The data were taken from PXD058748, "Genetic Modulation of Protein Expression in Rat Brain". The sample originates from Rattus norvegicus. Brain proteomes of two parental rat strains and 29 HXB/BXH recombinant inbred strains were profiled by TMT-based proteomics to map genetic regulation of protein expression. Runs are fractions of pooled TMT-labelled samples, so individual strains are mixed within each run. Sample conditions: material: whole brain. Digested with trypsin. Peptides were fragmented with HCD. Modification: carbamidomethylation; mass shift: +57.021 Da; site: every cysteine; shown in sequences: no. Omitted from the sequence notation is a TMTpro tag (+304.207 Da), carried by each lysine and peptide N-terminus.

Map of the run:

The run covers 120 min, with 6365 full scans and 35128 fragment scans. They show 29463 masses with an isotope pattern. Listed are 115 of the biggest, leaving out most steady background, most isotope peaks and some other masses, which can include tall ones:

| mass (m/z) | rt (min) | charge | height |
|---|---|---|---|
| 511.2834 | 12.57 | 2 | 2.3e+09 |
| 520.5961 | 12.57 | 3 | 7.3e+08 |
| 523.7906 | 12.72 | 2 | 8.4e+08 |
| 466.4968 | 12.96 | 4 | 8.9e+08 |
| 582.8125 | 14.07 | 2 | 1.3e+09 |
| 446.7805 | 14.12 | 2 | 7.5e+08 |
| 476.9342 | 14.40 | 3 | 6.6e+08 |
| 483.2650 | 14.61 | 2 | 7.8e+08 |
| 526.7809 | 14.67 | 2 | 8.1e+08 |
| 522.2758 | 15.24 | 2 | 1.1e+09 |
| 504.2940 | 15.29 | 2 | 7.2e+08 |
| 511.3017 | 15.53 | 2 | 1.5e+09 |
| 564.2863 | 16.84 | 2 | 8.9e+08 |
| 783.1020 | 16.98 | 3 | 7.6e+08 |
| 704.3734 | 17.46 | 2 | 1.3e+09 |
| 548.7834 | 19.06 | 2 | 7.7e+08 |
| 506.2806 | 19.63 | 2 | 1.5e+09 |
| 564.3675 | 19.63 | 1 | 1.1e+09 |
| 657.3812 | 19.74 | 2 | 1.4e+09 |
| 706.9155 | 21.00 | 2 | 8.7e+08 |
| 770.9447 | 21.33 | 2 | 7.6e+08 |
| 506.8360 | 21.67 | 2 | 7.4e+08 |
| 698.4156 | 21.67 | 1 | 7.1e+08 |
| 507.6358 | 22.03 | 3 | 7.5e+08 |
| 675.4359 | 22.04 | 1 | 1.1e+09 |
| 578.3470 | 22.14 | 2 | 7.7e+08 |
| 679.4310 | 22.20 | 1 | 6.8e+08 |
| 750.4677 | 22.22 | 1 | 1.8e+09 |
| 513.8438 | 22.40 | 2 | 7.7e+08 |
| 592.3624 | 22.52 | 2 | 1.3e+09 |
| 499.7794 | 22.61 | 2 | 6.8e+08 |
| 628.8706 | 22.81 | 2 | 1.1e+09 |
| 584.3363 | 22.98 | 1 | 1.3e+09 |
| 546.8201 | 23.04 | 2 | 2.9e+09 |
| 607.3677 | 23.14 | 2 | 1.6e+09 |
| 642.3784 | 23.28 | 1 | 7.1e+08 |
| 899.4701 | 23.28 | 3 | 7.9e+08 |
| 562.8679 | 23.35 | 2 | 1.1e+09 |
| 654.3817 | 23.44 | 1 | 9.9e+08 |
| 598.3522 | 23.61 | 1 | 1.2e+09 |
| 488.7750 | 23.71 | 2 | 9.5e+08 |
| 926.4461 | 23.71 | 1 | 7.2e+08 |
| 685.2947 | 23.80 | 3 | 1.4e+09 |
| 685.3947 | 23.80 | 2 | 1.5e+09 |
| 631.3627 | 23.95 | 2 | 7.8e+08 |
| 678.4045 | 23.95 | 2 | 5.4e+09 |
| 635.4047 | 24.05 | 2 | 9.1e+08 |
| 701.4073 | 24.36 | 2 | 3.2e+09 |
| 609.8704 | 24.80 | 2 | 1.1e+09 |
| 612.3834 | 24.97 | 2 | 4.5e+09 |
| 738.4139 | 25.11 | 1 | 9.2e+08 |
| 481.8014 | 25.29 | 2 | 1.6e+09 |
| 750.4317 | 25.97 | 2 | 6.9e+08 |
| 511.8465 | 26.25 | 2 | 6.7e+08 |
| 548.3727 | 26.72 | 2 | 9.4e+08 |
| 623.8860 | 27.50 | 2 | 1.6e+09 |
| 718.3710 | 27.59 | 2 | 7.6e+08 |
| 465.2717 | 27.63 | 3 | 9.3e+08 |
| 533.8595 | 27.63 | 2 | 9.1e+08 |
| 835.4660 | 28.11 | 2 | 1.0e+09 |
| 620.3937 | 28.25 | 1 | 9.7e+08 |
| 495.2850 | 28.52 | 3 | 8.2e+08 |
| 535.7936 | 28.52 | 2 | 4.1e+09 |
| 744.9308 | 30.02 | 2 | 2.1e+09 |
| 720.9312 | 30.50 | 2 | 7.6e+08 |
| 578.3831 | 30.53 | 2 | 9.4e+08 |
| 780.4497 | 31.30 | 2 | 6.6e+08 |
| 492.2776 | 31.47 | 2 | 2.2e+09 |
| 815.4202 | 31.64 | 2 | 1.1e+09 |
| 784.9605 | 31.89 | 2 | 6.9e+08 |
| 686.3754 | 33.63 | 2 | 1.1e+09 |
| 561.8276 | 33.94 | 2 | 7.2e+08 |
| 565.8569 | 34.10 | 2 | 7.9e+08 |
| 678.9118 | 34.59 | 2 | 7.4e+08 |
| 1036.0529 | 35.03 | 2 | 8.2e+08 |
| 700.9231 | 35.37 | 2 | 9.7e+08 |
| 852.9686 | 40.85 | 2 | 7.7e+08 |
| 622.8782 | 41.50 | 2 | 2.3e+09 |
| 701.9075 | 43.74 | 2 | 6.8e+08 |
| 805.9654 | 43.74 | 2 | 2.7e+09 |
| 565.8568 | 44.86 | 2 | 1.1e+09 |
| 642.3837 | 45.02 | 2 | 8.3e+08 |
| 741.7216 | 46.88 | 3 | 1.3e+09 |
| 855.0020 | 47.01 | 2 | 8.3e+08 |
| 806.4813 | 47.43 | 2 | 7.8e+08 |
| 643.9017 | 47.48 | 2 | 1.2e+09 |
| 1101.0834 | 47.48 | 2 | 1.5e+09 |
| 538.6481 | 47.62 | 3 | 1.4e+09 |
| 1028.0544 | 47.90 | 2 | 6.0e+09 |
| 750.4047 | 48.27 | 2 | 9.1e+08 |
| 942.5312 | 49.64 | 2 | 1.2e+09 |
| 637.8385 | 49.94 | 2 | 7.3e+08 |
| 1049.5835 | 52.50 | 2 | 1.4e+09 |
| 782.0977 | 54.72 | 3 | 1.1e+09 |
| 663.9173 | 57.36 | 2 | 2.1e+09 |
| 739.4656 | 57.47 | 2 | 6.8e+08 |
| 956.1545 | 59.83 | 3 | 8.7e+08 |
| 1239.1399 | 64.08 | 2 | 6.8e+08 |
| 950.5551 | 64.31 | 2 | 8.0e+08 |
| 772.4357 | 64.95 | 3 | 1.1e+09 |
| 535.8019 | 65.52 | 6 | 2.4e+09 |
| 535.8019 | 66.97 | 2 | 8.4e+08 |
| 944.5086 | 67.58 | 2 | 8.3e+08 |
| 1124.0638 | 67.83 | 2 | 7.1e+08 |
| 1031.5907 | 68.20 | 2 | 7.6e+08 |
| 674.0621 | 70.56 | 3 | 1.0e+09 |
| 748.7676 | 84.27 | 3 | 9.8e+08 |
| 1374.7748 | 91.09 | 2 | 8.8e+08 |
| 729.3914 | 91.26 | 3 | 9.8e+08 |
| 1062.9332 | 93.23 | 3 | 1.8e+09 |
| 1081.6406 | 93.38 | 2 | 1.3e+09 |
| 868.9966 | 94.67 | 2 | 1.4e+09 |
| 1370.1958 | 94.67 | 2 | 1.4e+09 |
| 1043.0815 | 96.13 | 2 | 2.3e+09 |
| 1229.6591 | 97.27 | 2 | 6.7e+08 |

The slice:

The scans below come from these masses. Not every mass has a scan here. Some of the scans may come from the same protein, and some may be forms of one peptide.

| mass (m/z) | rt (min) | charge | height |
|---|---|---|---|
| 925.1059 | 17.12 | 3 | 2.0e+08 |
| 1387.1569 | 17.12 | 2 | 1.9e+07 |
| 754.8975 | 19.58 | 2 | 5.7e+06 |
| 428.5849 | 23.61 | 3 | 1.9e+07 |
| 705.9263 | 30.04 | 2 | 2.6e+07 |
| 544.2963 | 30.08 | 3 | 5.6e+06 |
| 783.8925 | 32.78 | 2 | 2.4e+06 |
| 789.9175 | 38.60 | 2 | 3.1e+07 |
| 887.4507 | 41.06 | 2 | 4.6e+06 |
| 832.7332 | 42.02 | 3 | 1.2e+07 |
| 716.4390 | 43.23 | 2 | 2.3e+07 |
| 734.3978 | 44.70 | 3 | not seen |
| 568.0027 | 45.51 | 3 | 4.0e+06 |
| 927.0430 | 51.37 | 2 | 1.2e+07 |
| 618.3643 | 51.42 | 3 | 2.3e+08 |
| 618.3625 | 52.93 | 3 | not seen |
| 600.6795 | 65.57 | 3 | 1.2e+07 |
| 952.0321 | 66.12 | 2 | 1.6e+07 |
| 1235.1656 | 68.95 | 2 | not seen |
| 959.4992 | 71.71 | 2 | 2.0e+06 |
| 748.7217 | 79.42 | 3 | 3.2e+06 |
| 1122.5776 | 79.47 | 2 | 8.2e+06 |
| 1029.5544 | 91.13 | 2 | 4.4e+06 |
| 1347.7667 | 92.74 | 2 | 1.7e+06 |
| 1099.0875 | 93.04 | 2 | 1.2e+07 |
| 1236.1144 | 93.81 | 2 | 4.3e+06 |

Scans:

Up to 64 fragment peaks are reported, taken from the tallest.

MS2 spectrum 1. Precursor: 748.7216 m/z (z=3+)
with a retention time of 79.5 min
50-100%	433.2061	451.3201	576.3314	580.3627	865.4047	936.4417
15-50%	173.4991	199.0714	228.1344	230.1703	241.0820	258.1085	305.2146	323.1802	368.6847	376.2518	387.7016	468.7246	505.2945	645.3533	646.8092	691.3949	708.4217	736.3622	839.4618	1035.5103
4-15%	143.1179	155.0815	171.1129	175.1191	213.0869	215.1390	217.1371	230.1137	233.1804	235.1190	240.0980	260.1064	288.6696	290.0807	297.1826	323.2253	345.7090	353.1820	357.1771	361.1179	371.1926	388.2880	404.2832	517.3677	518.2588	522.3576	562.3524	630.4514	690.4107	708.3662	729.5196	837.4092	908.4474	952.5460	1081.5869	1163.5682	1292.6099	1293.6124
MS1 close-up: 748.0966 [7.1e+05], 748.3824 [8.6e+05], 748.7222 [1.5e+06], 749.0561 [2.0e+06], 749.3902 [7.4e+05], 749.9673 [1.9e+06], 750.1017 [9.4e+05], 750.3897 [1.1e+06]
Ion assignments: 143.1179 [int. AV-CO]; 171.1129 [int. AV]; 228.1344 [int. VQ]; 230.1137 [int. QE-CO]; 240.0980 [int. QE-H2O]; 258.1085 [int. QE]; 260.1064 [int. MQ]; 290.0807 [int. CE]; 305.2146 [whole tag]; 345.7090 [y3-H2O++]; 353.1820 [int. QEI-H2O]; 357.1771 [int. VQE]; 361.1179 [int. EAC]; 371.1926 [int. QEI]; 376.2518 [b1]; 451.3201 [y1]; 505.2945 [b2]; 562.3524 [y2-H2O]; 576.3314 [b3]; 580.3627 [y2]; 690.4107 [y3-H2O]; 691.3949 [y3-NH3]; 708.3662 [a4]; 708.4217 [y3]; 736.3622 [b4]; 837.4092 [a5]; 839.4618 [y4]; 865.4047 [b5]; 908.4474 [a6]; 936.4417 [b6]; 952.5460 [y5]; 1035.5103 [b7]; 1081.5869 [y6]; 1163.5682 [b8]; 1292.6099 [b9]; 1293.6124 [b9 iso1]
Matches: {"AEACEAVQEIMQEK": "99%"}
Source protein: Trifunctional purine biosynthetic protein adenosine-3 (Gart, A6JLG8)

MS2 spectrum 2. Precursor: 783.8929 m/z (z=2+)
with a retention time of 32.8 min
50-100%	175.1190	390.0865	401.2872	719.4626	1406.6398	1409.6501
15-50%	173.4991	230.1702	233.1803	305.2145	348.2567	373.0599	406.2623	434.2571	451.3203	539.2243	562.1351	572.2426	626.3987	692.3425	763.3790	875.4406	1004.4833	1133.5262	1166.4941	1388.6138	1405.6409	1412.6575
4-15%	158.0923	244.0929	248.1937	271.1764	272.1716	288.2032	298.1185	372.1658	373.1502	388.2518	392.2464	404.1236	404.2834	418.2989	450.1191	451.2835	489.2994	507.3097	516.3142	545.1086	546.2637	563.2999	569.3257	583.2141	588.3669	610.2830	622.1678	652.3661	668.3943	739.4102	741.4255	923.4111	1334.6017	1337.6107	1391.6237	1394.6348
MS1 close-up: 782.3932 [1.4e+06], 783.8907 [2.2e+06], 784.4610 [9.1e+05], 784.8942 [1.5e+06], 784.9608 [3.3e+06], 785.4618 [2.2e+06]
Ion assignments: 158.0923 [y1-NH3]; 175.1190 [y1]; 271.1764 [y2-NH3]; 288.2032 [y2]; 305.2145 [whole tag]; 401.2872 [y3]; 404.1236 [int. CQD]; 406.2623 [a1]; 434.2571 [b1]; 516.3142 [y4]; 563.2999 [b2]; 692.3425 [b3]; 763.3790 [b4]; 875.4406 [y7]; 923.4111 [b5]; 1004.4833 [y8]; 1133.5262 [y9]; 1166.4941 [b7]
Matches: {"EEEACQDLLR": "99%"}
Source protein: HECT domain E3 ubiquitin protein ligase 4 (Hectd4, A0A8I5ZZM0)

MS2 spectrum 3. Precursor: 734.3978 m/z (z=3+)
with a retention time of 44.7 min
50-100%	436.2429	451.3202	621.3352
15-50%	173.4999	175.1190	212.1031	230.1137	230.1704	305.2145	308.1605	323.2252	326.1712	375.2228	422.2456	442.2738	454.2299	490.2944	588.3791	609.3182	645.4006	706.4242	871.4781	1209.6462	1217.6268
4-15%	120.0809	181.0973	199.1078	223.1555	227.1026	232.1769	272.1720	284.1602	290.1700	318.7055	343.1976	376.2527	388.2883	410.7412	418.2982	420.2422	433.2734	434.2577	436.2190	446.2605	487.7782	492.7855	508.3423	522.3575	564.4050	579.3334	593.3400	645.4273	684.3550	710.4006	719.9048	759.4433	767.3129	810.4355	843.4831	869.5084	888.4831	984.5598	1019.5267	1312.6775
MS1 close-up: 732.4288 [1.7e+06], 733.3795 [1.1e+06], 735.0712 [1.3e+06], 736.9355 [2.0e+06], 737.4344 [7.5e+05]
Ion assignments: 181.0973 [int. PT-H2O]; 199.1078 [int. PT]; 305.2145 [whole tag]; 436.2429 [b5++]; 451.3202 [y1]; 490.2944 [b2]; 492.7855 [b6++]; 588.3791 [y2]; 593.3400 [a3]; 609.3182 [y8++]; 621.3352 [b3]; 645.4006 [y3]; 759.4433 [y4]; 843.4831 [a5]; 871.4781 [b5]; 888.4831 [y5]; 984.5598 [b6]; 1019.5267 [y6]; 1217.6268 [y8]
Matches: {"GQMLHIPTMENGHK": "98%"}
Source protein: Branched-chain-amino-acid aminotransferase, cytosolic (Bcat1, P54690)

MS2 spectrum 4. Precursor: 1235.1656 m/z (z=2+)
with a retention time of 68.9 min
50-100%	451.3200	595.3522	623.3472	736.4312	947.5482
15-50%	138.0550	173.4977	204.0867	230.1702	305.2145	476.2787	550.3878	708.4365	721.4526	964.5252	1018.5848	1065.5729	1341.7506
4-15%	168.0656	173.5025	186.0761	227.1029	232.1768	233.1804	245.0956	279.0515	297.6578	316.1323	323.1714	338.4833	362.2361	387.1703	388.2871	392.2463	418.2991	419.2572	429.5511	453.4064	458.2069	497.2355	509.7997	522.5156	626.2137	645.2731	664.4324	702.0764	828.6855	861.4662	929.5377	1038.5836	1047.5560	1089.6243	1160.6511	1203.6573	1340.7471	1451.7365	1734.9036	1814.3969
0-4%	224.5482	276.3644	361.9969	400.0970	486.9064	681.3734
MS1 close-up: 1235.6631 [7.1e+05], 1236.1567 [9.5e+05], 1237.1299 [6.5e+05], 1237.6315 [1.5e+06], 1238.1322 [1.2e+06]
Ion assignments: 227.1029 [int. PE]; 245.0956 [int. PM[Oxidation]]; 305.2145 [whole tag]; 316.1323 [int. PM[Oxidation]A]; 362.2361 [b1]; 387.1703 [int. PM[Oxidation]AA]; 419.2572 [b2]; 451.3200 [y1]; 458.2069 [int. PM[Oxidation]AAA]; 476.2787 [b3]; 497.2355 [int. PEGNV]; 550.3878 [y2]; 595.3522 [a4]; 623.3472 [b4]; 645.2731 [int. PMTPM[Oxidation]A]; 664.4324 [y3]; 708.4365 [a5]; 721.4526 [y4]; 736.4312 [b5]; 929.5377 [y6-H2O]; 947.5482 [y6]; 964.5252 [b7]; 1018.5848 [y7]; 1047.5560 [b8-H2O]; 1065.5729 [b8]; 1089.6243 [y8]; 1160.6511 [y9]; 1340.7471 [y11-CH4SO]; 1341.7506 [y11-CH4SO iso1]; 1451.7365 [b12]
Matches: {"GGGFLPMTPM[Oxidation]AAAPEGNVK": "99%"}
Source protein: Inositol 1,4,5-trisphosphate-gated calcium channel ITPR1 (Itpr1, P29994)

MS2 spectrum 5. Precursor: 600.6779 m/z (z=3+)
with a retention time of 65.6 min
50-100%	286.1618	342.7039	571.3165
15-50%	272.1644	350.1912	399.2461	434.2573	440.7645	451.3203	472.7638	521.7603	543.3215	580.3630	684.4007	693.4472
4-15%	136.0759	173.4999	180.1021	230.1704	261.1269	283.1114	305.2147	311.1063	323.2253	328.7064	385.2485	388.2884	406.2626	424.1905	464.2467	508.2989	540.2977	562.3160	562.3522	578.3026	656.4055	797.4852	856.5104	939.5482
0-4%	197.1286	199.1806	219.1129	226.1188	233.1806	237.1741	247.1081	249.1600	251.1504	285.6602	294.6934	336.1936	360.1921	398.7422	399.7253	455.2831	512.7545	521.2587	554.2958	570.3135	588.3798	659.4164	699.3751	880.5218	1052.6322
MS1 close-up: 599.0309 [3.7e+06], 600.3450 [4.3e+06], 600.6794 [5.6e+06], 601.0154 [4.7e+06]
Ion assignments: 136.0759 [Y immonium]; 251.1504 [int. HL]; 261.1269 [int. LM[Oxidation]]; 283.1114 [int. M[Oxidation]Y-CO]; 286.1618 [b2++]; 305.2147 [whole tag]; 311.1063 [int. M[Oxidation]Y]; 342.7039 [b3++]; 399.2461 [b4++]; 406.2626 [a1]; 424.1905 [int. LM[Oxidation]Y]; 434.2573 [b1]; 451.3203 [y1]; 472.7638 [b5++]; 543.3215 [a2]; 554.2958 [b6++]; 562.3522 [y2-H2O]; 571.3165 [b2]; 580.3630 [y2]; 656.4055 [a3]; 684.4007 [b3]; 693.4472 [y3]; 797.4852 [b4]; 856.5104 [y4]; 880.5218 [b5-CH4SO]; 939.5482 [y5-CH4SO]; 1052.6322 [y6-CH4SO]
Matches: {"EHLLM[Oxidation]YLEK": "99%"}
Source protein: Tropomodulin-2 (Tmod2, P70566)

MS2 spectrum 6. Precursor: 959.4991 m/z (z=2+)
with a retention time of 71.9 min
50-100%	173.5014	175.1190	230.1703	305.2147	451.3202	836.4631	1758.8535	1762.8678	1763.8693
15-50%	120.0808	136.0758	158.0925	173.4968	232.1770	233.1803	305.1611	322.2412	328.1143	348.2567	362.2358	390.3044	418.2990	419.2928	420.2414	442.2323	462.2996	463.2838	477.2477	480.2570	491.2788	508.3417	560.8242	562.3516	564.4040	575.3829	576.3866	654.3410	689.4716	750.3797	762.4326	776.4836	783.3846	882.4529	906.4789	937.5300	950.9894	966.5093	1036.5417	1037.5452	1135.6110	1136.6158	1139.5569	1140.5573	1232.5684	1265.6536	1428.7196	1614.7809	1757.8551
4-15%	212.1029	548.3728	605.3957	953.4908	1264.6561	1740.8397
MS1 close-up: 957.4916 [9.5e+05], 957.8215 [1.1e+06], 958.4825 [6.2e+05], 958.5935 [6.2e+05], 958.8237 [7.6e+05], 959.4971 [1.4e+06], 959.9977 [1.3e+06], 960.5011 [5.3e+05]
Ion assignments: 120.0808 [F immonium]; 136.0758 [Y immonium]; 158.0925 [y1-NH3]; 175.1190 [y1]; 305.1611 [y2-NH3]; 305.2147 [whole tag]; 362.2358 [b1]; 463.2838 [a2]; 491.2788 [b2]; 654.3410 [b3]; 783.3846 [b4]; 836.4631 [y8]; 882.4529 [b5]; 950.9894 [precursor-NH3++]; 953.4908 [b6]; 1036.5417 [y10]; 1135.6110 [y11]; 1139.5569 [b8]; 1140.5573 [b8 iso1]; 1264.6561 [y12]; 1265.6536 [y12 iso1]
Matches: {"GEYEVAEGIGSTVFR": "99%"}
Source protein: BTB domain containing 10 (Btbd10, A0A8I6A2B2)

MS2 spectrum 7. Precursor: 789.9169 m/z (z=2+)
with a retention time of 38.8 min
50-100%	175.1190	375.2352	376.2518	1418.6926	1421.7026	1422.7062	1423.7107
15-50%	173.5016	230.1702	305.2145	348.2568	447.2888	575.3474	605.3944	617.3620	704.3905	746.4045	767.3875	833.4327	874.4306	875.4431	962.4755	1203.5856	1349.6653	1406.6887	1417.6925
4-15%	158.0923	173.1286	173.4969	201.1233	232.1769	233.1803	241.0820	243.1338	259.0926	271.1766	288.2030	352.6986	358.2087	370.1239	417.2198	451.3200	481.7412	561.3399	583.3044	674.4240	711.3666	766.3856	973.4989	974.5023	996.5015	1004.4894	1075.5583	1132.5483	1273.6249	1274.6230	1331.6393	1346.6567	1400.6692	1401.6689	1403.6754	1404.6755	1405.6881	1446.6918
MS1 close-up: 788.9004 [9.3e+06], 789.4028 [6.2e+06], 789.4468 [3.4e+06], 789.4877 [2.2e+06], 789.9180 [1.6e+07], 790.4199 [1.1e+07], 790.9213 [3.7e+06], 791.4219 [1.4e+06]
Ion assignments: 158.0923 [y1-NH3]; 173.1286 [int. SL-CO]; 175.1190 [y1]; 201.1233 [int. SL]; 241.0820 [int. EE-H2O]; 243.1338 [int. EL]; 259.0926 [int. EE]; 271.1766 [y2-NH3]; 288.2030 [y2]; 305.2145 [whole tag]; 348.2568 [a1]; 358.2087 [y3-NH3]; 375.2352 [y3]; 376.2518 [b1]; 447.2888 [b2]; 575.3474 [b3]; 617.3620 [y5]; 704.3905 [b4]; 746.4045 [y6]; 833.4327 [b5]; 875.4431 [y7]; 962.4755 [b6]; 1004.4894 [y8]; 1075.5583 [b7]; 1132.5483 [y9]; 1203.5856 [y10]; 1273.6249 [b9-H2O]
Matches: {"AAQEEELESLR": "99%"}
Source protein: Coiled-coil domain-containing protein 22 (Ccdc22, P86182)

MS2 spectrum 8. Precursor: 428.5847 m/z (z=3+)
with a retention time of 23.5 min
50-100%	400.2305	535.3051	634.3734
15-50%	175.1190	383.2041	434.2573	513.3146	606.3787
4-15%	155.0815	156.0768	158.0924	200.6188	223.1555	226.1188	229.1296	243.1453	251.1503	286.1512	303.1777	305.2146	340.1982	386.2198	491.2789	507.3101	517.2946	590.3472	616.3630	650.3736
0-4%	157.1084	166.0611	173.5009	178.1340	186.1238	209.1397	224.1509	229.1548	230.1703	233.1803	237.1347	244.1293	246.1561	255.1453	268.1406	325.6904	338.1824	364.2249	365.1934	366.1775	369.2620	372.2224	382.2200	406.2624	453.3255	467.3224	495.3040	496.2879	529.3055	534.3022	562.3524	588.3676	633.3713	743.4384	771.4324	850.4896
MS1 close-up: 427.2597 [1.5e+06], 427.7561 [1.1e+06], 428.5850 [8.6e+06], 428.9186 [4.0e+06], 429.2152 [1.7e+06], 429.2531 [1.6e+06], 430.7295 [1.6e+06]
Ion assignments: 155.0815 [int. PG]; 157.1084 [y1-H2O]; 158.0924 [y1-NH3]; 175.1190 [y1]; 200.6188 [y4++]; 209.1397 [int. VH-CO]; 223.1555 [int. HI-CO]; 226.1188 [int. PGA]; 229.1296 [y2-NH3]; 237.1347 [int. VH]; 246.1561 [y2]; 251.1503 [int. HI]; 286.1512 [y3-NH3]; 303.1777 [y3]; 305.2146 [whole tag]; 325.6904 [y6++]; 338.1824 [int. TVH]; 382.2200 [y4-H2O]; 383.2041 [y4-NH3]; 386.2198 [b4++]; 400.2305 [y4]; 406.2624 [a1]; 434.2573 [b1]; 496.2879 [y5-NH3]; 507.3101 [a2]; 513.3146 [y5]; 517.2946 [b2-H2O]; 535.3051 [b2]; 606.3787 [a3]; 616.3630 [b3-H2O]; 634.3734 [b3]; 650.3736 [y6]; 743.4384 [a4]; 771.4324 [b4]; 850.4896 [y8]
Matches: {"ETVHIPGAR": "99%"}
Source protein: HECT domain E3 ubiquitin protein ligase 4 (Hectd4, A0A8I5ZZM0)

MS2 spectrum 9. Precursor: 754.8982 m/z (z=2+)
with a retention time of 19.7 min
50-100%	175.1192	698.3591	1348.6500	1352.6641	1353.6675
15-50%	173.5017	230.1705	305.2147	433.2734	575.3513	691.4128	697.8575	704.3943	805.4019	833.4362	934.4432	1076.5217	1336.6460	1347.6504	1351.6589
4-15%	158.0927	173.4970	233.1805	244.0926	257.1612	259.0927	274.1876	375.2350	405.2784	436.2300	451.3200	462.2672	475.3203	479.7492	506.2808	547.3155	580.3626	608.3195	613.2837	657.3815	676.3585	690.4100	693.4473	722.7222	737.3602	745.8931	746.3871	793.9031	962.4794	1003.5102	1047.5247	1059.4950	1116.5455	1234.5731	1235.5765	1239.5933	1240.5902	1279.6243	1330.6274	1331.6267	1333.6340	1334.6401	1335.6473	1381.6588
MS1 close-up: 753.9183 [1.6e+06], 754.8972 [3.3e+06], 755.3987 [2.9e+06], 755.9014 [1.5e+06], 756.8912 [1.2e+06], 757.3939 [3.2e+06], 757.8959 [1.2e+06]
Ion assignments: 158.0927 [y1-NH3]; 175.1192 [y1]; 257.1612 [y2-NH3]; 274.1876 [y2]; 305.2147 [whole tag]; 375.2350 [y3]; 405.2784 [a1]; 433.2734 [b1]; 462.2672 [y4]; 547.3155 [b2]; 575.3513 [y5]; 676.3585 [b3]; 704.3943 [y6]; 745.8931 [precursor-H2O++]; 746.3871 [precursor-NH3++]; 805.4019 [b4]; 833.4362 [y7]; 934.4432 [b5]; 962.4794 [y8]; 1047.5247 [b6]; 1059.4950 [y9-NH3]; 1076.5217 [y9]; 1116.5455 [b7-H2O]
Matches: {"QNEEELSTVR": "99%"}
Source protein: Thyroid hormone receptor interactor 11 (Trip11, A0A8I5ZKA2)

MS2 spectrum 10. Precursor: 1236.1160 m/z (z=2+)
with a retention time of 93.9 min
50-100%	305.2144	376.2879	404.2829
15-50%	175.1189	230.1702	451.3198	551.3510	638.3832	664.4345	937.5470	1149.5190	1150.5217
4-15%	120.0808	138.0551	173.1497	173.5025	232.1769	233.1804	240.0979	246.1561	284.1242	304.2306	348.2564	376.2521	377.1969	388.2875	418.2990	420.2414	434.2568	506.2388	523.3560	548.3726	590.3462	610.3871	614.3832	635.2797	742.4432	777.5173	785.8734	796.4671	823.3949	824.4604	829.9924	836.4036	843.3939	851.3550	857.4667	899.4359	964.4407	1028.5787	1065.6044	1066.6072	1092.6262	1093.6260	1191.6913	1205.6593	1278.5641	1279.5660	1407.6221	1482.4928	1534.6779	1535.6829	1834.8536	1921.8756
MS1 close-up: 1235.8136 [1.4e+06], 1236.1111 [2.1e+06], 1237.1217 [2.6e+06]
Ion assignments: 120.0808 [F immonium]; 175.1189 [y1]; 246.1561 [y2]; 305.2144 [whole tag]; 376.2879 [a1]; 377.1969 [y3]; 404.2829 [b1]; 506.2388 [y4]; 523.3560 [a2]; 551.3510 [b2]; 610.3871 [a3]; 635.2797 [y5]; 638.3832 [b3]; 796.4671 [a4]; 824.4604 [b4]; 851.3550 [y7]; 937.5470 [b5]; 964.4407 [y8]; 1065.6044 [b6]; 1066.6072 [b6 iso1]; 1149.5190 [y10]; 1150.5217 [y10 iso1]; 1278.5641 [y11]; 1279.5660 [y11 iso1]; 1534.6779 [y13]
Matches: {"VFSWLQQEGQLSEEEMAR": "99%"}
Source protein: Trifunctional purine biosynthetic protein adenosine-3 (Gart, A6JLG8)

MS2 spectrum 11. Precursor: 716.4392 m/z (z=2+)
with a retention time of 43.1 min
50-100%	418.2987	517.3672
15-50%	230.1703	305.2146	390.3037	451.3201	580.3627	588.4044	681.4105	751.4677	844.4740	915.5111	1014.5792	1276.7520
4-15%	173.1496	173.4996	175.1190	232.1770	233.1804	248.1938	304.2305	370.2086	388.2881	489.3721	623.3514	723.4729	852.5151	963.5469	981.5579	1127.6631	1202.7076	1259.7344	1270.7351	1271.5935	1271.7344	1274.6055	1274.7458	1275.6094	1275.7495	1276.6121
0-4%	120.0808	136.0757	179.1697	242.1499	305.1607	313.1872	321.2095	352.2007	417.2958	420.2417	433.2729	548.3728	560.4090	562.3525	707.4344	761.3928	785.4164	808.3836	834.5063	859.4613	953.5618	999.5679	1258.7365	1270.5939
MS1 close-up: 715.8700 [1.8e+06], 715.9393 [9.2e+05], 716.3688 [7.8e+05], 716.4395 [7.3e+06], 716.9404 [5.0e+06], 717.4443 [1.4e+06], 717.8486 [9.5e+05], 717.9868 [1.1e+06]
Ion assignments: 136.0757 [Y immonium]; 305.2146 [whole tag]; 390.3037 [a1]; 418.2987 [b1]; 451.3201 [y1]; 489.3721 [a2]; 517.3672 [b2]; 560.4090 [a3]; 562.3525 [y2-H2O]; 580.3627 [y2]; 588.4044 [b3]; 681.4105 [y3]; 707.4344 [precursor-H2O++]; 723.4729 [a4]; 751.4677 [b4]; 834.5063 [b5-H2O]; 844.4740 [y4]; 852.5151 [b5]; 915.5111 [y5]; 953.5618 [a6]; 963.5469 [b6-H2O]; 981.5579 [b6]; 1014.5792 [y6]
Matches: {"IVAYTEK": "99%"}
Source protein: Protein disulfide-isomerase A3 (Pdia3, P11598)

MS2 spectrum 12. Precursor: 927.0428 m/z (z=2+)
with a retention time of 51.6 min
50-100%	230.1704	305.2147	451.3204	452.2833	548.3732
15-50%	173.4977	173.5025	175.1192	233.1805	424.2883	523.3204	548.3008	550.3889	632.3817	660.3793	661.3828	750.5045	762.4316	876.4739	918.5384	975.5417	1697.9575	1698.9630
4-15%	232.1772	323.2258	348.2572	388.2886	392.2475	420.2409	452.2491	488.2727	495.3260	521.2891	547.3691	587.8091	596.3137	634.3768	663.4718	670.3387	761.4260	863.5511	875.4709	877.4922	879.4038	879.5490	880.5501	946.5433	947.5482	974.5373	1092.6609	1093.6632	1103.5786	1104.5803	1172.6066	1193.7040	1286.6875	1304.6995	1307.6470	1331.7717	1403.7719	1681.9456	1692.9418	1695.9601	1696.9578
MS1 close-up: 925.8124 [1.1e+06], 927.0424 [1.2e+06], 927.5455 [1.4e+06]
Ion assignments: 305.2147 [whole tag]; 424.2883 [a1]; 451.3204 [y1]; 452.2833 [b1]; 495.3260 [a2]; 523.3204 [b2]; 550.3889 [y2]; 632.3817 [a3]; 660.3793 [b3]; 663.4718 [y3]; 750.5045 [y4]; 761.4260 [b4]; 875.4709 [b5]; 879.5490 [y5]; 918.5384 [precursor-NH3++]; 946.5433 [a6]; 974.5373 [b6]; 975.5417 [b6 iso1]; 1092.6609 [y7]; 1093.6632 [y7 iso1]; 1103.5786 [b7]; 1104.5803 [b7 iso1]; 1172.6066 [b8-H2O]; 1193.7040 [y8]
Matches: {"FAHTNVESLVK": "99%"}
Source protein: Protein disulfide-isomerase A3 (Pdia3, P11598)

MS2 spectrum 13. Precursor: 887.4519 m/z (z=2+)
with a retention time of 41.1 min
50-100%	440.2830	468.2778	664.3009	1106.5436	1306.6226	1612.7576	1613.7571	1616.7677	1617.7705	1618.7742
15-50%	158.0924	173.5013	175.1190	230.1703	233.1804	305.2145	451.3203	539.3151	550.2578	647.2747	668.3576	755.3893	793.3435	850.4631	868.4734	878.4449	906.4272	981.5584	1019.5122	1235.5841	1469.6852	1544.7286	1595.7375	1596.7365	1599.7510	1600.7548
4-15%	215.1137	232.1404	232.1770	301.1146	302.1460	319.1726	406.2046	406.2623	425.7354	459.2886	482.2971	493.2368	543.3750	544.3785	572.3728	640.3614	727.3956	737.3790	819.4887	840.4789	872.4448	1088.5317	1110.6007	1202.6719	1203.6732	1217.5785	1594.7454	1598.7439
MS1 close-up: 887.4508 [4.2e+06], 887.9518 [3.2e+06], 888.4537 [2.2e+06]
Ion assignments: 158.0924 [y1-NH3]; 175.1190 [y1]; 215.1137 [y2-NH3]; 232.1404 [y2]; 301.1146 [int. ENG]; 302.1460 [y3-NH3]; 305.2145 [whole tag]; 319.1726 [y3]; 406.2046 [y4]; 440.2830 [a1]; 468.2778 [b1]; 493.2368 [y5]; 539.3151 [b2]; 550.2578 [y6]; 640.3614 [a3]; 647.2747 [y7-NH3]; 664.3009 [y7]; 668.3576 [b3]; 727.3956 [a4]; 737.3790 [b4-H2O]; 755.3893 [b4]; 793.3435 [y8]; 840.4789 [a5]; 850.4631 [b5-H2O]; 868.4734 [b5]; 878.4449 [precursor-H2O++]; 906.4272 [y9]; 981.5584 [b6]; 1019.5122 [y10]; 1088.5317 [y11-H2O]; 1106.5436 [y11]; 1110.6007 [b7]; 1217.5785 [y12-H2O]; 1235.5841 [y12]; 1306.6226 [y13]
Matches: {"YAESILENGSSSGR": "99%"}
Source protein: HECT domain E3 ubiquitin protein ligase 4 (Hectd4, A0A8I5ZZM0)

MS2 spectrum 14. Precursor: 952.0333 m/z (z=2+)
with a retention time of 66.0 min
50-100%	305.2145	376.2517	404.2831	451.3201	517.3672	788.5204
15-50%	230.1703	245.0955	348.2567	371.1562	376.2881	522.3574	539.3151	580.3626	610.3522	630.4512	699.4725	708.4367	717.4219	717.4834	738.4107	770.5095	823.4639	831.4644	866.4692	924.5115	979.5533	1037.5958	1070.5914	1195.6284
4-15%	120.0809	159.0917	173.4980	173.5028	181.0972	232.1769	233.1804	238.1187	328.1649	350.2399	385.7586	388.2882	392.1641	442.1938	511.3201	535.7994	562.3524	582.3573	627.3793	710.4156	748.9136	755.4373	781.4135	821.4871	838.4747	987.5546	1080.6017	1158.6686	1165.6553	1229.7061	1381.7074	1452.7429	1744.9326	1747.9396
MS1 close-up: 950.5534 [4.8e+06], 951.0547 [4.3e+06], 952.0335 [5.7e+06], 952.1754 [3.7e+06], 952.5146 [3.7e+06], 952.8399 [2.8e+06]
Ion assignments: 159.0917 [W immonium]; 305.2145 [whole tag]; 348.2567 [a1]; 376.2517 [b1]; 451.3201 [y1]; 511.3201 [a2]; 522.3574 [y2]; 539.3151 [b2]; 582.3573 [a3]; 610.3522 [b3]; 708.4367 [y3]; 710.4156 [a4]; 738.4107 [b4]; 823.4639 [y4]; 838.4747 [a5]; 866.4692 [b5]; 924.5115 [y5]; 979.5533 [b6]; 1037.5958 [y6]; 1080.6017 [b7]; 1165.6553 [y7]; 1195.6284 [b8]; 1381.7074 [b9]; 1452.7429 [b10]
Matches: {"AYAQQLTDWAK": "99%"}
Source protein: Protein kinase C and casein kinase substrate in neurons protein 1 (Pacsin1, Q9Z0W5)

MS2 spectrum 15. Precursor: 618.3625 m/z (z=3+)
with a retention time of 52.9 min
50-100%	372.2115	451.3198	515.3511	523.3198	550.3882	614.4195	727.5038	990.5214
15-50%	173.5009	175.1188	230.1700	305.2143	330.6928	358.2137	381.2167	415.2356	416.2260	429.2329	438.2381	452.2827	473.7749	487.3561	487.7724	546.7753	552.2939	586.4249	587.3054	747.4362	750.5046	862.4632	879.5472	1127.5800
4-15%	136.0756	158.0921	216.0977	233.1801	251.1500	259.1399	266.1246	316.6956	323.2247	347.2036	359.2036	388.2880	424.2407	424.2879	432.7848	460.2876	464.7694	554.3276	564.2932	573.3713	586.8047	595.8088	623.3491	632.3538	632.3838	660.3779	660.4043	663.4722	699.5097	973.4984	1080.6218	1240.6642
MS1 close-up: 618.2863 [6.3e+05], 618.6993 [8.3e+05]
The same neutral mass as scan 12, at another charge. The peaks in common include scan 12's b1, b2, b3, y1, y2, y3, y4 and y5.
Ion assignments: 216.0977 [int. TN]; 305.2143 [whole tag]; 330.6928 [b3++]; 372.2115 [b4-H2O++]; 381.2167 [b4++]; 424.2879 [a1]; 429.2329 [b5-H2O++]; 438.2381 [b5++]; 451.3198 [y1]; 452.2827 [b1]; 487.7724 [b6++]; 523.3198 [b2]; 550.3882 [y2]; 552.2939 [b7++]; 586.8047 [b8-H2O++]; 595.8088 [b8++]; 632.3838 [a3]; 660.3779 [b3]; 663.4722 [y3]; 750.5046 [y4]; 879.5472 [y5]
Matches: {"FAHTNVESLVK": "99%"}
Source protein: Protein disulfide-isomerase A3 (Pdia3, P11598)

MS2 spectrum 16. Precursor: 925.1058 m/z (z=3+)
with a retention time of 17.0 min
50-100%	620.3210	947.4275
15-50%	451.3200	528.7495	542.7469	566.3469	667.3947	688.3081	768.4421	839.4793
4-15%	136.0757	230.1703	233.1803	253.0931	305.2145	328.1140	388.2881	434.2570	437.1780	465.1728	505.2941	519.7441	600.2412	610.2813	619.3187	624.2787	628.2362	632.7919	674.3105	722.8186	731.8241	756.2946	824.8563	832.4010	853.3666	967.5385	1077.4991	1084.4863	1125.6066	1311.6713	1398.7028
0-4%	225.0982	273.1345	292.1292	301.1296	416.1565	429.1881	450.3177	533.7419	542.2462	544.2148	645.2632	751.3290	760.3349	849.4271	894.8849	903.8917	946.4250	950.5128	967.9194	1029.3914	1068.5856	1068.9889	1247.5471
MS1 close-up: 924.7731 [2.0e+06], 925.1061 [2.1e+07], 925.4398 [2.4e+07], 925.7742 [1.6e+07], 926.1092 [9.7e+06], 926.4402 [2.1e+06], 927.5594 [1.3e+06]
Ion assignments: 136.0757 [Y immonium]; 225.0982 [int. DH-CO]; 253.0931 [int. DH]; 273.1345 [int. HY-CO]; 292.1292 [int. YQ]; 301.1296 [int. HY]; 305.2145 [whole tag]; 328.1140 [int. DPD]; 416.1565 [int. DHY]; 429.1881 [int. HYQ]; 434.2570 [b1]; 451.3200 [y1]; 465.1728 [int. PDDH]; 505.2941 [b2]; 533.7419 [b7-H2O++]; 542.7469 [b7++]; 544.2148 [int. DHYQ]; 566.3469 [y2]; 619.3187 [y9-NH3++]; 620.3210 [b3]; 624.2787 [b8++]; 628.2362 [int. PDDHY]; 667.3947 [y3]; 688.3081 [b9++]; 722.8186 [b10-H2O++]; 731.8241 [b10++]; 751.3290 [b11-H2O++]; 756.2946 [int. PDDHYQ]; 760.3349 [b11++]; 768.4421 [y4]; 824.8563 [b12++]; 832.4010 [b5]; 839.4793 [y5]; 853.3666 [b13++]; 894.8849 [b14-H2O++]; 903.8917 [b14++]; 947.4275 [b6]; 950.5128 [y6-NH3]; 967.5385 [y6]; 967.9194 [b15++]; 1068.5856 [y7]; 1068.9889 [y17-NH3++]; 1077.4991 [y17++]; 1084.4863 [b7]; 1125.6066 [y8]; 1247.5471 [b8]; 1311.6713 [y10]; 1398.7028 [y11]
Matches: {"EADPDDHYQSGEGTQATTDK": "99%"}
Source protein: Inositol 1,4,5-trisphosphate-gated calcium channel ITPR1 (Itpr1, P29994)

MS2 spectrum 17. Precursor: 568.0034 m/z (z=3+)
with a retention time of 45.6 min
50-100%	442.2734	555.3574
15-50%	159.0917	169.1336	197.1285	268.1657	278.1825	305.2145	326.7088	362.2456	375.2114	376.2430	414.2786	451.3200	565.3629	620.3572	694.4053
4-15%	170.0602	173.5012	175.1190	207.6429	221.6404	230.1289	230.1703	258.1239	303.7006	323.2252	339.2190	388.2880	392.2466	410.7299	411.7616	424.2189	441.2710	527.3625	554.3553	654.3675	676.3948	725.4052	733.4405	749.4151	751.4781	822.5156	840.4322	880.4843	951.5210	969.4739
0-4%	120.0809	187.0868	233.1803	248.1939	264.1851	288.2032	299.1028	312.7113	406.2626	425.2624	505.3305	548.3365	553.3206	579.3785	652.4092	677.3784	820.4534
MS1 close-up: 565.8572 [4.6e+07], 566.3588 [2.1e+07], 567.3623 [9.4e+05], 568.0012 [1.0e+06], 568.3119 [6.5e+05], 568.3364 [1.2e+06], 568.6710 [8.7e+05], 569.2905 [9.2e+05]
Ion assignments: 159.0917 [W immonium]; 169.1336 [int. PV-CO]; 197.1285 [int. PV]; 221.6404 [b1++]; 230.1289 [int. AW-CO]; 258.1239 [int. AW]; 268.1657 [int. PVA]; 278.1825 [b2++]; 305.2145 [whole tag]; 326.7088 [b3++]; 376.2430 [b4++]; 411.7616 [b5++]; 414.2786 [a1]; 442.2734 [b1]; 451.3200 [y1]; 527.3625 [a2]; 548.3365 [y2-NH3]; 555.3574 [b2]; 565.3629 [y2]; 652.4092 [b3]; 676.3948 [y3-H2O]; 677.3784 [y3-NH3]; 694.4053 [y3]; 751.4781 [b4]; 822.5156 [b5]; 880.4843 [y4]; 951.5210 [y5]
Matches: {"HIPVAWENK": "99%"}
Source protein: HECT domain E3 ubiquitin protein ligase 4 (Hectd4, A0A8I5ZZM0)

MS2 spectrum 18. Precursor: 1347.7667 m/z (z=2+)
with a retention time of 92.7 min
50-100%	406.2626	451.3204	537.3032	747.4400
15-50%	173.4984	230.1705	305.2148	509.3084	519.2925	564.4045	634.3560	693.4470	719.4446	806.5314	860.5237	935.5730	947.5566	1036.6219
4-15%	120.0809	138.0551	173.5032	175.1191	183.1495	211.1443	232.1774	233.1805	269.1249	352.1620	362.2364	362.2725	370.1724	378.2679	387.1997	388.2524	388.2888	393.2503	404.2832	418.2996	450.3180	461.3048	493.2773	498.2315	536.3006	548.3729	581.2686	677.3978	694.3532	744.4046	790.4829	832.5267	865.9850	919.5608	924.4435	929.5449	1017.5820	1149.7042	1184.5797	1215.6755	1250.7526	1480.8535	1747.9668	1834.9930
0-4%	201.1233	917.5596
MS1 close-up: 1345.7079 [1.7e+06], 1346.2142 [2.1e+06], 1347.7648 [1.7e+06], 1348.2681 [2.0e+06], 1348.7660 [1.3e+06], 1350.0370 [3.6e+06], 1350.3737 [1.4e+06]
Ion assignments: 183.1495 [int. PI-CO]; 201.1233 [int. LS]; 211.1443 [int. PI]; 269.1249 [int. PGN]; 305.2148 [whole tag]; 370.1724 [int. PGNT]; 378.2679 [a1]; 406.2626 [b1]; 451.3204 [y1]; 498.2315 [int. PGNTQ]; 509.3084 [a2]; 519.2925 [b2-H2O]; 537.3032 [b2]; 564.4045 [y2]; 634.3560 [b3]; 693.4470 [y3]; 719.4446 [a4]; 747.4400 [b4]; 806.5314 [y4]; 832.5267 [a5]; 860.5237 [b5]; 865.9850 [y13-NH3++]; 917.5596 [y5-H2O]; 919.5608 [a6]; 929.5449 [b6-H2O]; 935.5730 [y5]; 947.5566 [b6]; 1036.6219 [y6]; 1149.7042 [y7]; 1215.6755 [b9]; 1250.7526 [y8]; 1747.9668 [y13]
Matches: {"TMPILSPGNTQTLTELELK": "99%"}
Source protein: Nuclear pore complex protein Nup85 (Nup85, Q4QQS8)

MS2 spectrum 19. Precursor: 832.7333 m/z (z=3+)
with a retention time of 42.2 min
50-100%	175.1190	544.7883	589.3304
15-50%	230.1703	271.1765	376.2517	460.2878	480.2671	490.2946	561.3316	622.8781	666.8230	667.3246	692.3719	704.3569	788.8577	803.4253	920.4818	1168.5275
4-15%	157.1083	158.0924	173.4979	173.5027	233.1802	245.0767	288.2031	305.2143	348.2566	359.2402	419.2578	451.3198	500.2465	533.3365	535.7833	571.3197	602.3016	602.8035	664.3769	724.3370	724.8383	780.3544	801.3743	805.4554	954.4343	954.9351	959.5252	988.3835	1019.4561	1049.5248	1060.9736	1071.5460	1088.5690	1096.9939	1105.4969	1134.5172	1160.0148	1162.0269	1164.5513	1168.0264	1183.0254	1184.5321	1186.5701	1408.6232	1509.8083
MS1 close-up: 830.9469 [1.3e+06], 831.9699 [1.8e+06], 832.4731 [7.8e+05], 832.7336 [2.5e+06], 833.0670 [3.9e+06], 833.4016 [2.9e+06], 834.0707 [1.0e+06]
Ion assignments: 157.1083 [y1-H2O]; 158.0924 [y1-NH3]; 175.1190 [y1]; 245.0767 [int. DE]; 271.1765 [y2-NH3]; 288.2031 [y2]; 305.2143 [whole tag]; 348.2566 [a1]; 359.2402 [y3]; 376.2517 [b1]; 460.2878 [y4]; 480.2671 [y8++]; 490.2946 [b2]; 500.2465 [int. DERV]; 533.3365 [a3]; 535.7833 [y9-H2O++]; 544.7883 [y9++]; 561.3316 [b3]; 571.3197 [y5-H2O]; 589.3304 [y5]; 602.3016 [y10++]; 602.8035 [y10++ iso1]; 664.3769 [a4]; 666.8230 [y11++]; 667.3246 [y11++ iso1]; 692.3719 [b4]; 704.3569 [y6]; 724.3370 [y12++]; 724.8383 [y12++ iso1]; 788.8577 [y13++]; 803.4253 [y7]; 805.4554 [b5]; 920.4818 [b6]; 954.4343 [b14++]; 954.9351 [b14++ iso1]; 959.5252 [y8]; 1049.5248 [b7]; 1060.9736 [y18++]; 1071.5460 [y9-NH3]; 1088.5690 [y9]; 1164.5513 [b8]; 1186.5701 [y10-NH3]; 1408.6232 [b10]
Matches: {"ANAMLDEDEDERVDETALR": "99%"}
Source protein: Ubiquitin-associated domain-containing protein 1 (Ubac1, Q5XIR9)

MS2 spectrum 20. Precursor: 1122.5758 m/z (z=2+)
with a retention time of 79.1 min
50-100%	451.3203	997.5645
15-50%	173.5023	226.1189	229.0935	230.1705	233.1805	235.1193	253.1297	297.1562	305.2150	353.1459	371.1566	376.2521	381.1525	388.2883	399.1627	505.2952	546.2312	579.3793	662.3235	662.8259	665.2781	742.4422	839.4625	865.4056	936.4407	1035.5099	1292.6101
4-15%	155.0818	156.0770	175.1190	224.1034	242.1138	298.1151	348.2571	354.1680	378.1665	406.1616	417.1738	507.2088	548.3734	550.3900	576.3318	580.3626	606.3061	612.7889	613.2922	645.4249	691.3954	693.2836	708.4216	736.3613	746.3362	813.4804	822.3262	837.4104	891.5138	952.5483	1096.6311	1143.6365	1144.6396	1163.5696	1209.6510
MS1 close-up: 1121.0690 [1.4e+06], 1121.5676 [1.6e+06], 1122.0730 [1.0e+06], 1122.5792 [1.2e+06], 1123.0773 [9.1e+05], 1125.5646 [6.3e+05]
The same neutral mass as scan 1, at another charge and at about the same time. Shared peaks include scan 1's b7, b8, b9, y1, y2, y3, y4 and y5.
Ion assignments: 305.2150 [whole tag]; 348.2571 [a1]; 376.2521 [b1]; 451.3203 [y1]; 505.2952 [b2]; 576.3318 [b3]; 580.3626 [y2]; 691.3954 [y3-NH3]; 708.4216 [y3]; 736.3613 [b4]; 837.4104 [a5]; 839.4625 [y4]; 865.4056 [b5]; 936.4407 [b6]; 952.5483 [y5]; 1035.5099 [b7]; 1163.5696 [b8]; 1209.6510 [y7]; 1292.6101 [b9]
Matches: {"AEACEAVQEIMQEK": "99%"}
Source protein: Trifunctional purine biosynthetic protein adenosine-3 (Gart, A6JLG8)

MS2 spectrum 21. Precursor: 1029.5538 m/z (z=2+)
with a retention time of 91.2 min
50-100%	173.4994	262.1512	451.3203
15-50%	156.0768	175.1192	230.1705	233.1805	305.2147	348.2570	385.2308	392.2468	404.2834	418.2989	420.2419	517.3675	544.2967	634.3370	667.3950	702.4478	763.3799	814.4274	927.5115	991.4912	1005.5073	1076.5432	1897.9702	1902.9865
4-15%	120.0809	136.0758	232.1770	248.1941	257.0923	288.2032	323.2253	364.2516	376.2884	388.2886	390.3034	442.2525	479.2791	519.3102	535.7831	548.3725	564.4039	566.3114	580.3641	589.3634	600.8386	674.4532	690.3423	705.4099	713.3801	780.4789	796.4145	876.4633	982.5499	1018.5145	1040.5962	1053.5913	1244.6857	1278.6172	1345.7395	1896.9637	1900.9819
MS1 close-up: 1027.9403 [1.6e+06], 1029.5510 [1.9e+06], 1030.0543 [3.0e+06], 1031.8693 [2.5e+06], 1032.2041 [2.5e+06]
Ion assignments: 120.0809 [F immonium]; 175.1192 [y1]; 262.1512 [y2]; 305.2147 [whole tag]; 364.2516 [a1]; 392.2468 [b1]; 479.2791 [b2]; 566.3114 [b3]; 690.3423 [y6]; 713.3801 [b4]; 796.4145 [b5-H2O]; 814.4274 [b5]; 927.5115 [b6]; 1018.5145 [y9]; 1040.5962 [b7]; 1244.6857 [y11]; 1345.7395 [y12]
Matches: {"SSSFTLLQSLAIEDSR": "99%"}
Source protein: HECT domain E3 ubiquitin protein ligase 4 (Hectd4, A0A8I5ZZM0)

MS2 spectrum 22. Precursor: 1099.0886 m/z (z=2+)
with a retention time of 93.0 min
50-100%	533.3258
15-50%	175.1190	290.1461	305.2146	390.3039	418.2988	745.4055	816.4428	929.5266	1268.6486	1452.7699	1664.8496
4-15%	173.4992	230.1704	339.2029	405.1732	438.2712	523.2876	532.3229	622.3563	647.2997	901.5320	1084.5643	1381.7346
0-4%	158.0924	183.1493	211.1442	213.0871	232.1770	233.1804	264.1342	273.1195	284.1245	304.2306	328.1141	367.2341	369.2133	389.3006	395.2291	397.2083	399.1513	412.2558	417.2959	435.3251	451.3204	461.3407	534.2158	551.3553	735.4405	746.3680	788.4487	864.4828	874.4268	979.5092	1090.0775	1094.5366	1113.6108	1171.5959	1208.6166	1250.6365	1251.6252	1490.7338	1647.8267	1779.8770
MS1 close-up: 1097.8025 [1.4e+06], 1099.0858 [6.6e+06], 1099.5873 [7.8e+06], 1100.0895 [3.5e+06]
Ion assignments: 158.0924 [y1-NH3]; 175.1190 [y1]; 183.1493 [int. IP-CO]; 211.1442 [int. IP]; 213.0871 [int. DP]; 273.1195 [y2-NH3]; 284.1245 [int. PDA]; 290.1461 [y2]; 305.2146 [whole tag]; 328.1141 [int. DPD]; 339.2029 [int. PIQ]; 369.2133 [int. AIPS]; 390.3039 [a1]; 395.2291 [int. IPSP]; 397.2083 [int. PDAI]; 399.1513 [int. DPDA]; 405.1732 [y3]; 418.2988 [b1]; 438.2712 [int. PIQV]; 523.2876 [int. PSPIQ]; 533.3258 [b2]; 534.2158 [y4]; 551.3553 [int. PIQVI]; 622.3563 [int. PSPIQV]; 647.2997 [y5]; 745.4055 [b4]; 746.3680 [y6]; 788.4487 [a5]; 816.4428 [b5]; 874.4268 [y7]; 901.5320 [a6]; 929.5266 [b6]; 1084.5643 [y9]; 1090.0775 [precursor-H2O++]; 1113.6108 [b8]; 1171.5959 [y10]; 1250.6365 [y11-H2O]; 1251.6252 [y11-NH3]; 1268.6486 [y11]; 1381.7346 [y12]; 1452.7699 [y13]; 1647.8267 [y15-NH3]; 1664.8496 [y15]; 1779.8770 [y16]
Matches: {"IDPDAIPSPIQVIEDDR": "50%", "LDPDAIPSPIQVIEDDR": "50%"}
Source protein: SEC24 homolog C, COPII coat complex component (Sec24c, A0A0G2K626)

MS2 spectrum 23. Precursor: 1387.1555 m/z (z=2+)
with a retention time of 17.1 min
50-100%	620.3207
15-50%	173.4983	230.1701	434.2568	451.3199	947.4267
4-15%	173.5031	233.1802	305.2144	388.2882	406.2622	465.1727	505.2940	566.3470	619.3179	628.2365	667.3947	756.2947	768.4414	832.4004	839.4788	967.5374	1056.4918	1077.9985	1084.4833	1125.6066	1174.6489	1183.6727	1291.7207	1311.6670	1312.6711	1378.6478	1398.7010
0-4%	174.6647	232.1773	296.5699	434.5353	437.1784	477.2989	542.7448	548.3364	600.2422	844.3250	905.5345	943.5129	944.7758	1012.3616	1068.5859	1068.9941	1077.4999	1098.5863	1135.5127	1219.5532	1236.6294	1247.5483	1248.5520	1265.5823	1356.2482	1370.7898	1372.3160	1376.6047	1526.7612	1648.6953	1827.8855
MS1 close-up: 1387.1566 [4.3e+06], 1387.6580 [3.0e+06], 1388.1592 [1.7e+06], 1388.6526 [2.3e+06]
Same neutral mass as scan 16, at another charge and at about the same time. The peaks in common include that scan's y4, y5, y6, y7, y8, y10, y11 and y17++.
Ion assignments: 305.2144 [whole tag]; 406.2622 [a1]; 434.2568 [b1]; 451.3199 [y1]; 465.1727 [int. PDDH]; 477.2989 [a2]; 505.2940 [b2]; 548.3364 [y2-H2O]; 566.3470 [y2]; 620.3207 [b3]; 628.2365 [int. PDDHY]; 667.3947 [y3]; 756.2947 [int. PDDHYQ]; 768.4414 [y4]; 832.4004 [b5]; 839.4788 [y5]; 947.4267 [b6]; 967.5374 [y6]; 1056.4918 [a7]; 1068.5859 [y7]; 1068.9941 [y17-NH3++]; 1077.4999 [y17++]; 1077.9985 [y17++ iso1]; 1084.4833 [b7]; 1125.6066 [y8]; 1219.5532 [a8]; 1236.6294 [y9-H2O]; 1247.5483 [b8]; 1248.5520 [b8 iso1]; 1311.6670 [y10]; 1312.6711 [y10 iso1]; 1378.6478 [precursor-NH3++]; 1398.7010 [y11]; 1526.7612 [y12]; 1648.6953 [b12]
Matches: {"EADPDDHYQSGEGTQATTDK": "99%"}
Source protein: Inositol 1,4,5-trisphosphate-gated calcium channel ITPR1 (Itpr1, P29994)

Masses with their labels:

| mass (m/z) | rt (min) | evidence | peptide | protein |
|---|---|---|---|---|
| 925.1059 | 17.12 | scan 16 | EADPDDHYQSGEGTQATTDK | Itpr1 |
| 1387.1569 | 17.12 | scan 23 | EADPDDHYQSGEGTQATTDK | Itpr1 |
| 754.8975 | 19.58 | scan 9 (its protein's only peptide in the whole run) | QNEEELSTVR | Trip11 (rests on one peptide) |
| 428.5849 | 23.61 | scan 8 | ETVHIPGAR | Hectd4 |
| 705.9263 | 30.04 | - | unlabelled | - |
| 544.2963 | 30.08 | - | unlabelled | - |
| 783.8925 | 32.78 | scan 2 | EEEACQDLLR | Hectd4 |
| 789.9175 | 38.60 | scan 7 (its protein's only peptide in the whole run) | AAQEEELESLR | Ccdc22 (rests on one peptide) |
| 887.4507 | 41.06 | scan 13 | YAESILENGSSSGR | Hectd4 |
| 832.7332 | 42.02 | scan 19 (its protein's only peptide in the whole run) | ANAMLDEDEDERVDETALR | Ubac1 (rests on one peptide) |
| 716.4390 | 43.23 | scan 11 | IVAYTEK | Pdia3 |
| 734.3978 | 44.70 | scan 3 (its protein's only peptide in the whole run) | GQMLHIPTMENGHK | Bcat1 (rests on one peptide) |
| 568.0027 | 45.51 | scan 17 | HIPVAWENK | Hectd4 |
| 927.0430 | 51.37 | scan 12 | FAHTNVESLVK | Pdia3 |
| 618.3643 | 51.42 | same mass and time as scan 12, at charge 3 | FAHTNVESLVK | Pdia3 |
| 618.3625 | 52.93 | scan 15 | FAHTNVESLVK | Pdia3 |
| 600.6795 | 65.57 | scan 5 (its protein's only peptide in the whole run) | EHLLM[Oxidation]YLEK | Tmod2 (rests on one peptide) |
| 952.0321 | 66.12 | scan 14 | AYAQQLTDWAK | Pacsin1 |
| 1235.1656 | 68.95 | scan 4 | GGGFLPMTPM[Oxidation]AAAPEGNVK | Itpr1 |
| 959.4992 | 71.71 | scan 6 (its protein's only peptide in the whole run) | GEYEVAEGIGSTVFR | Btbd10 (rests on one peptide) |
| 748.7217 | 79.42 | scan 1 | AEACEAVQEIMQEK | Gart |
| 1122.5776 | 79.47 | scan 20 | AEACEAVQEIMQEK | Gart |
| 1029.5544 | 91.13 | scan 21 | SSSFTLLQSLAIEDSR | Hectd4 |
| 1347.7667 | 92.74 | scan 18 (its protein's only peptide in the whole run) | TMPILSPGNTQTLTELELK | Nup85 (rests on one peptide) |
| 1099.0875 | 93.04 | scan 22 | IDPDAIPSPIQVIEDDR (I or L uncertain) | Sec24c |
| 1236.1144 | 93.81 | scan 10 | VFSWLQQEGQLSEEEMAR | Gart |

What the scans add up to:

- Scans 1, 10 and 20: 2 peptides of Trifunctional purine biosynthetic protein adenosine-3 (Gart, A6JLG8). These scans cover residues 165-178 and 712-729 of its 1010 residues.
- Scans 2, 8, 13, 17 and 21: 5 peptides of HECT domain E3 ubiquitin protein ligase 4 (Hectd4, A0A8I5ZZM0). These scans cover residues 1167-1175, 1308-1317, 1648-1663, 2216-2229 and 4318-4326 of its 4506 residues.
- Scans 4, 16 and 23: 2 peptides of Inositol 1,4,5-trisphosphate-gated calcium channel ITPR1 (Itpr1, P29994). These scans cover residues 938-956 and 1933-1952 of its 2750 residues.
- Scans 11, 12 and 15: 2 peptides of Protein disulfide-isomerase A3 (Pdia3, P11598). These scans cover residues 184-194 and 219-225 of its 505 residues.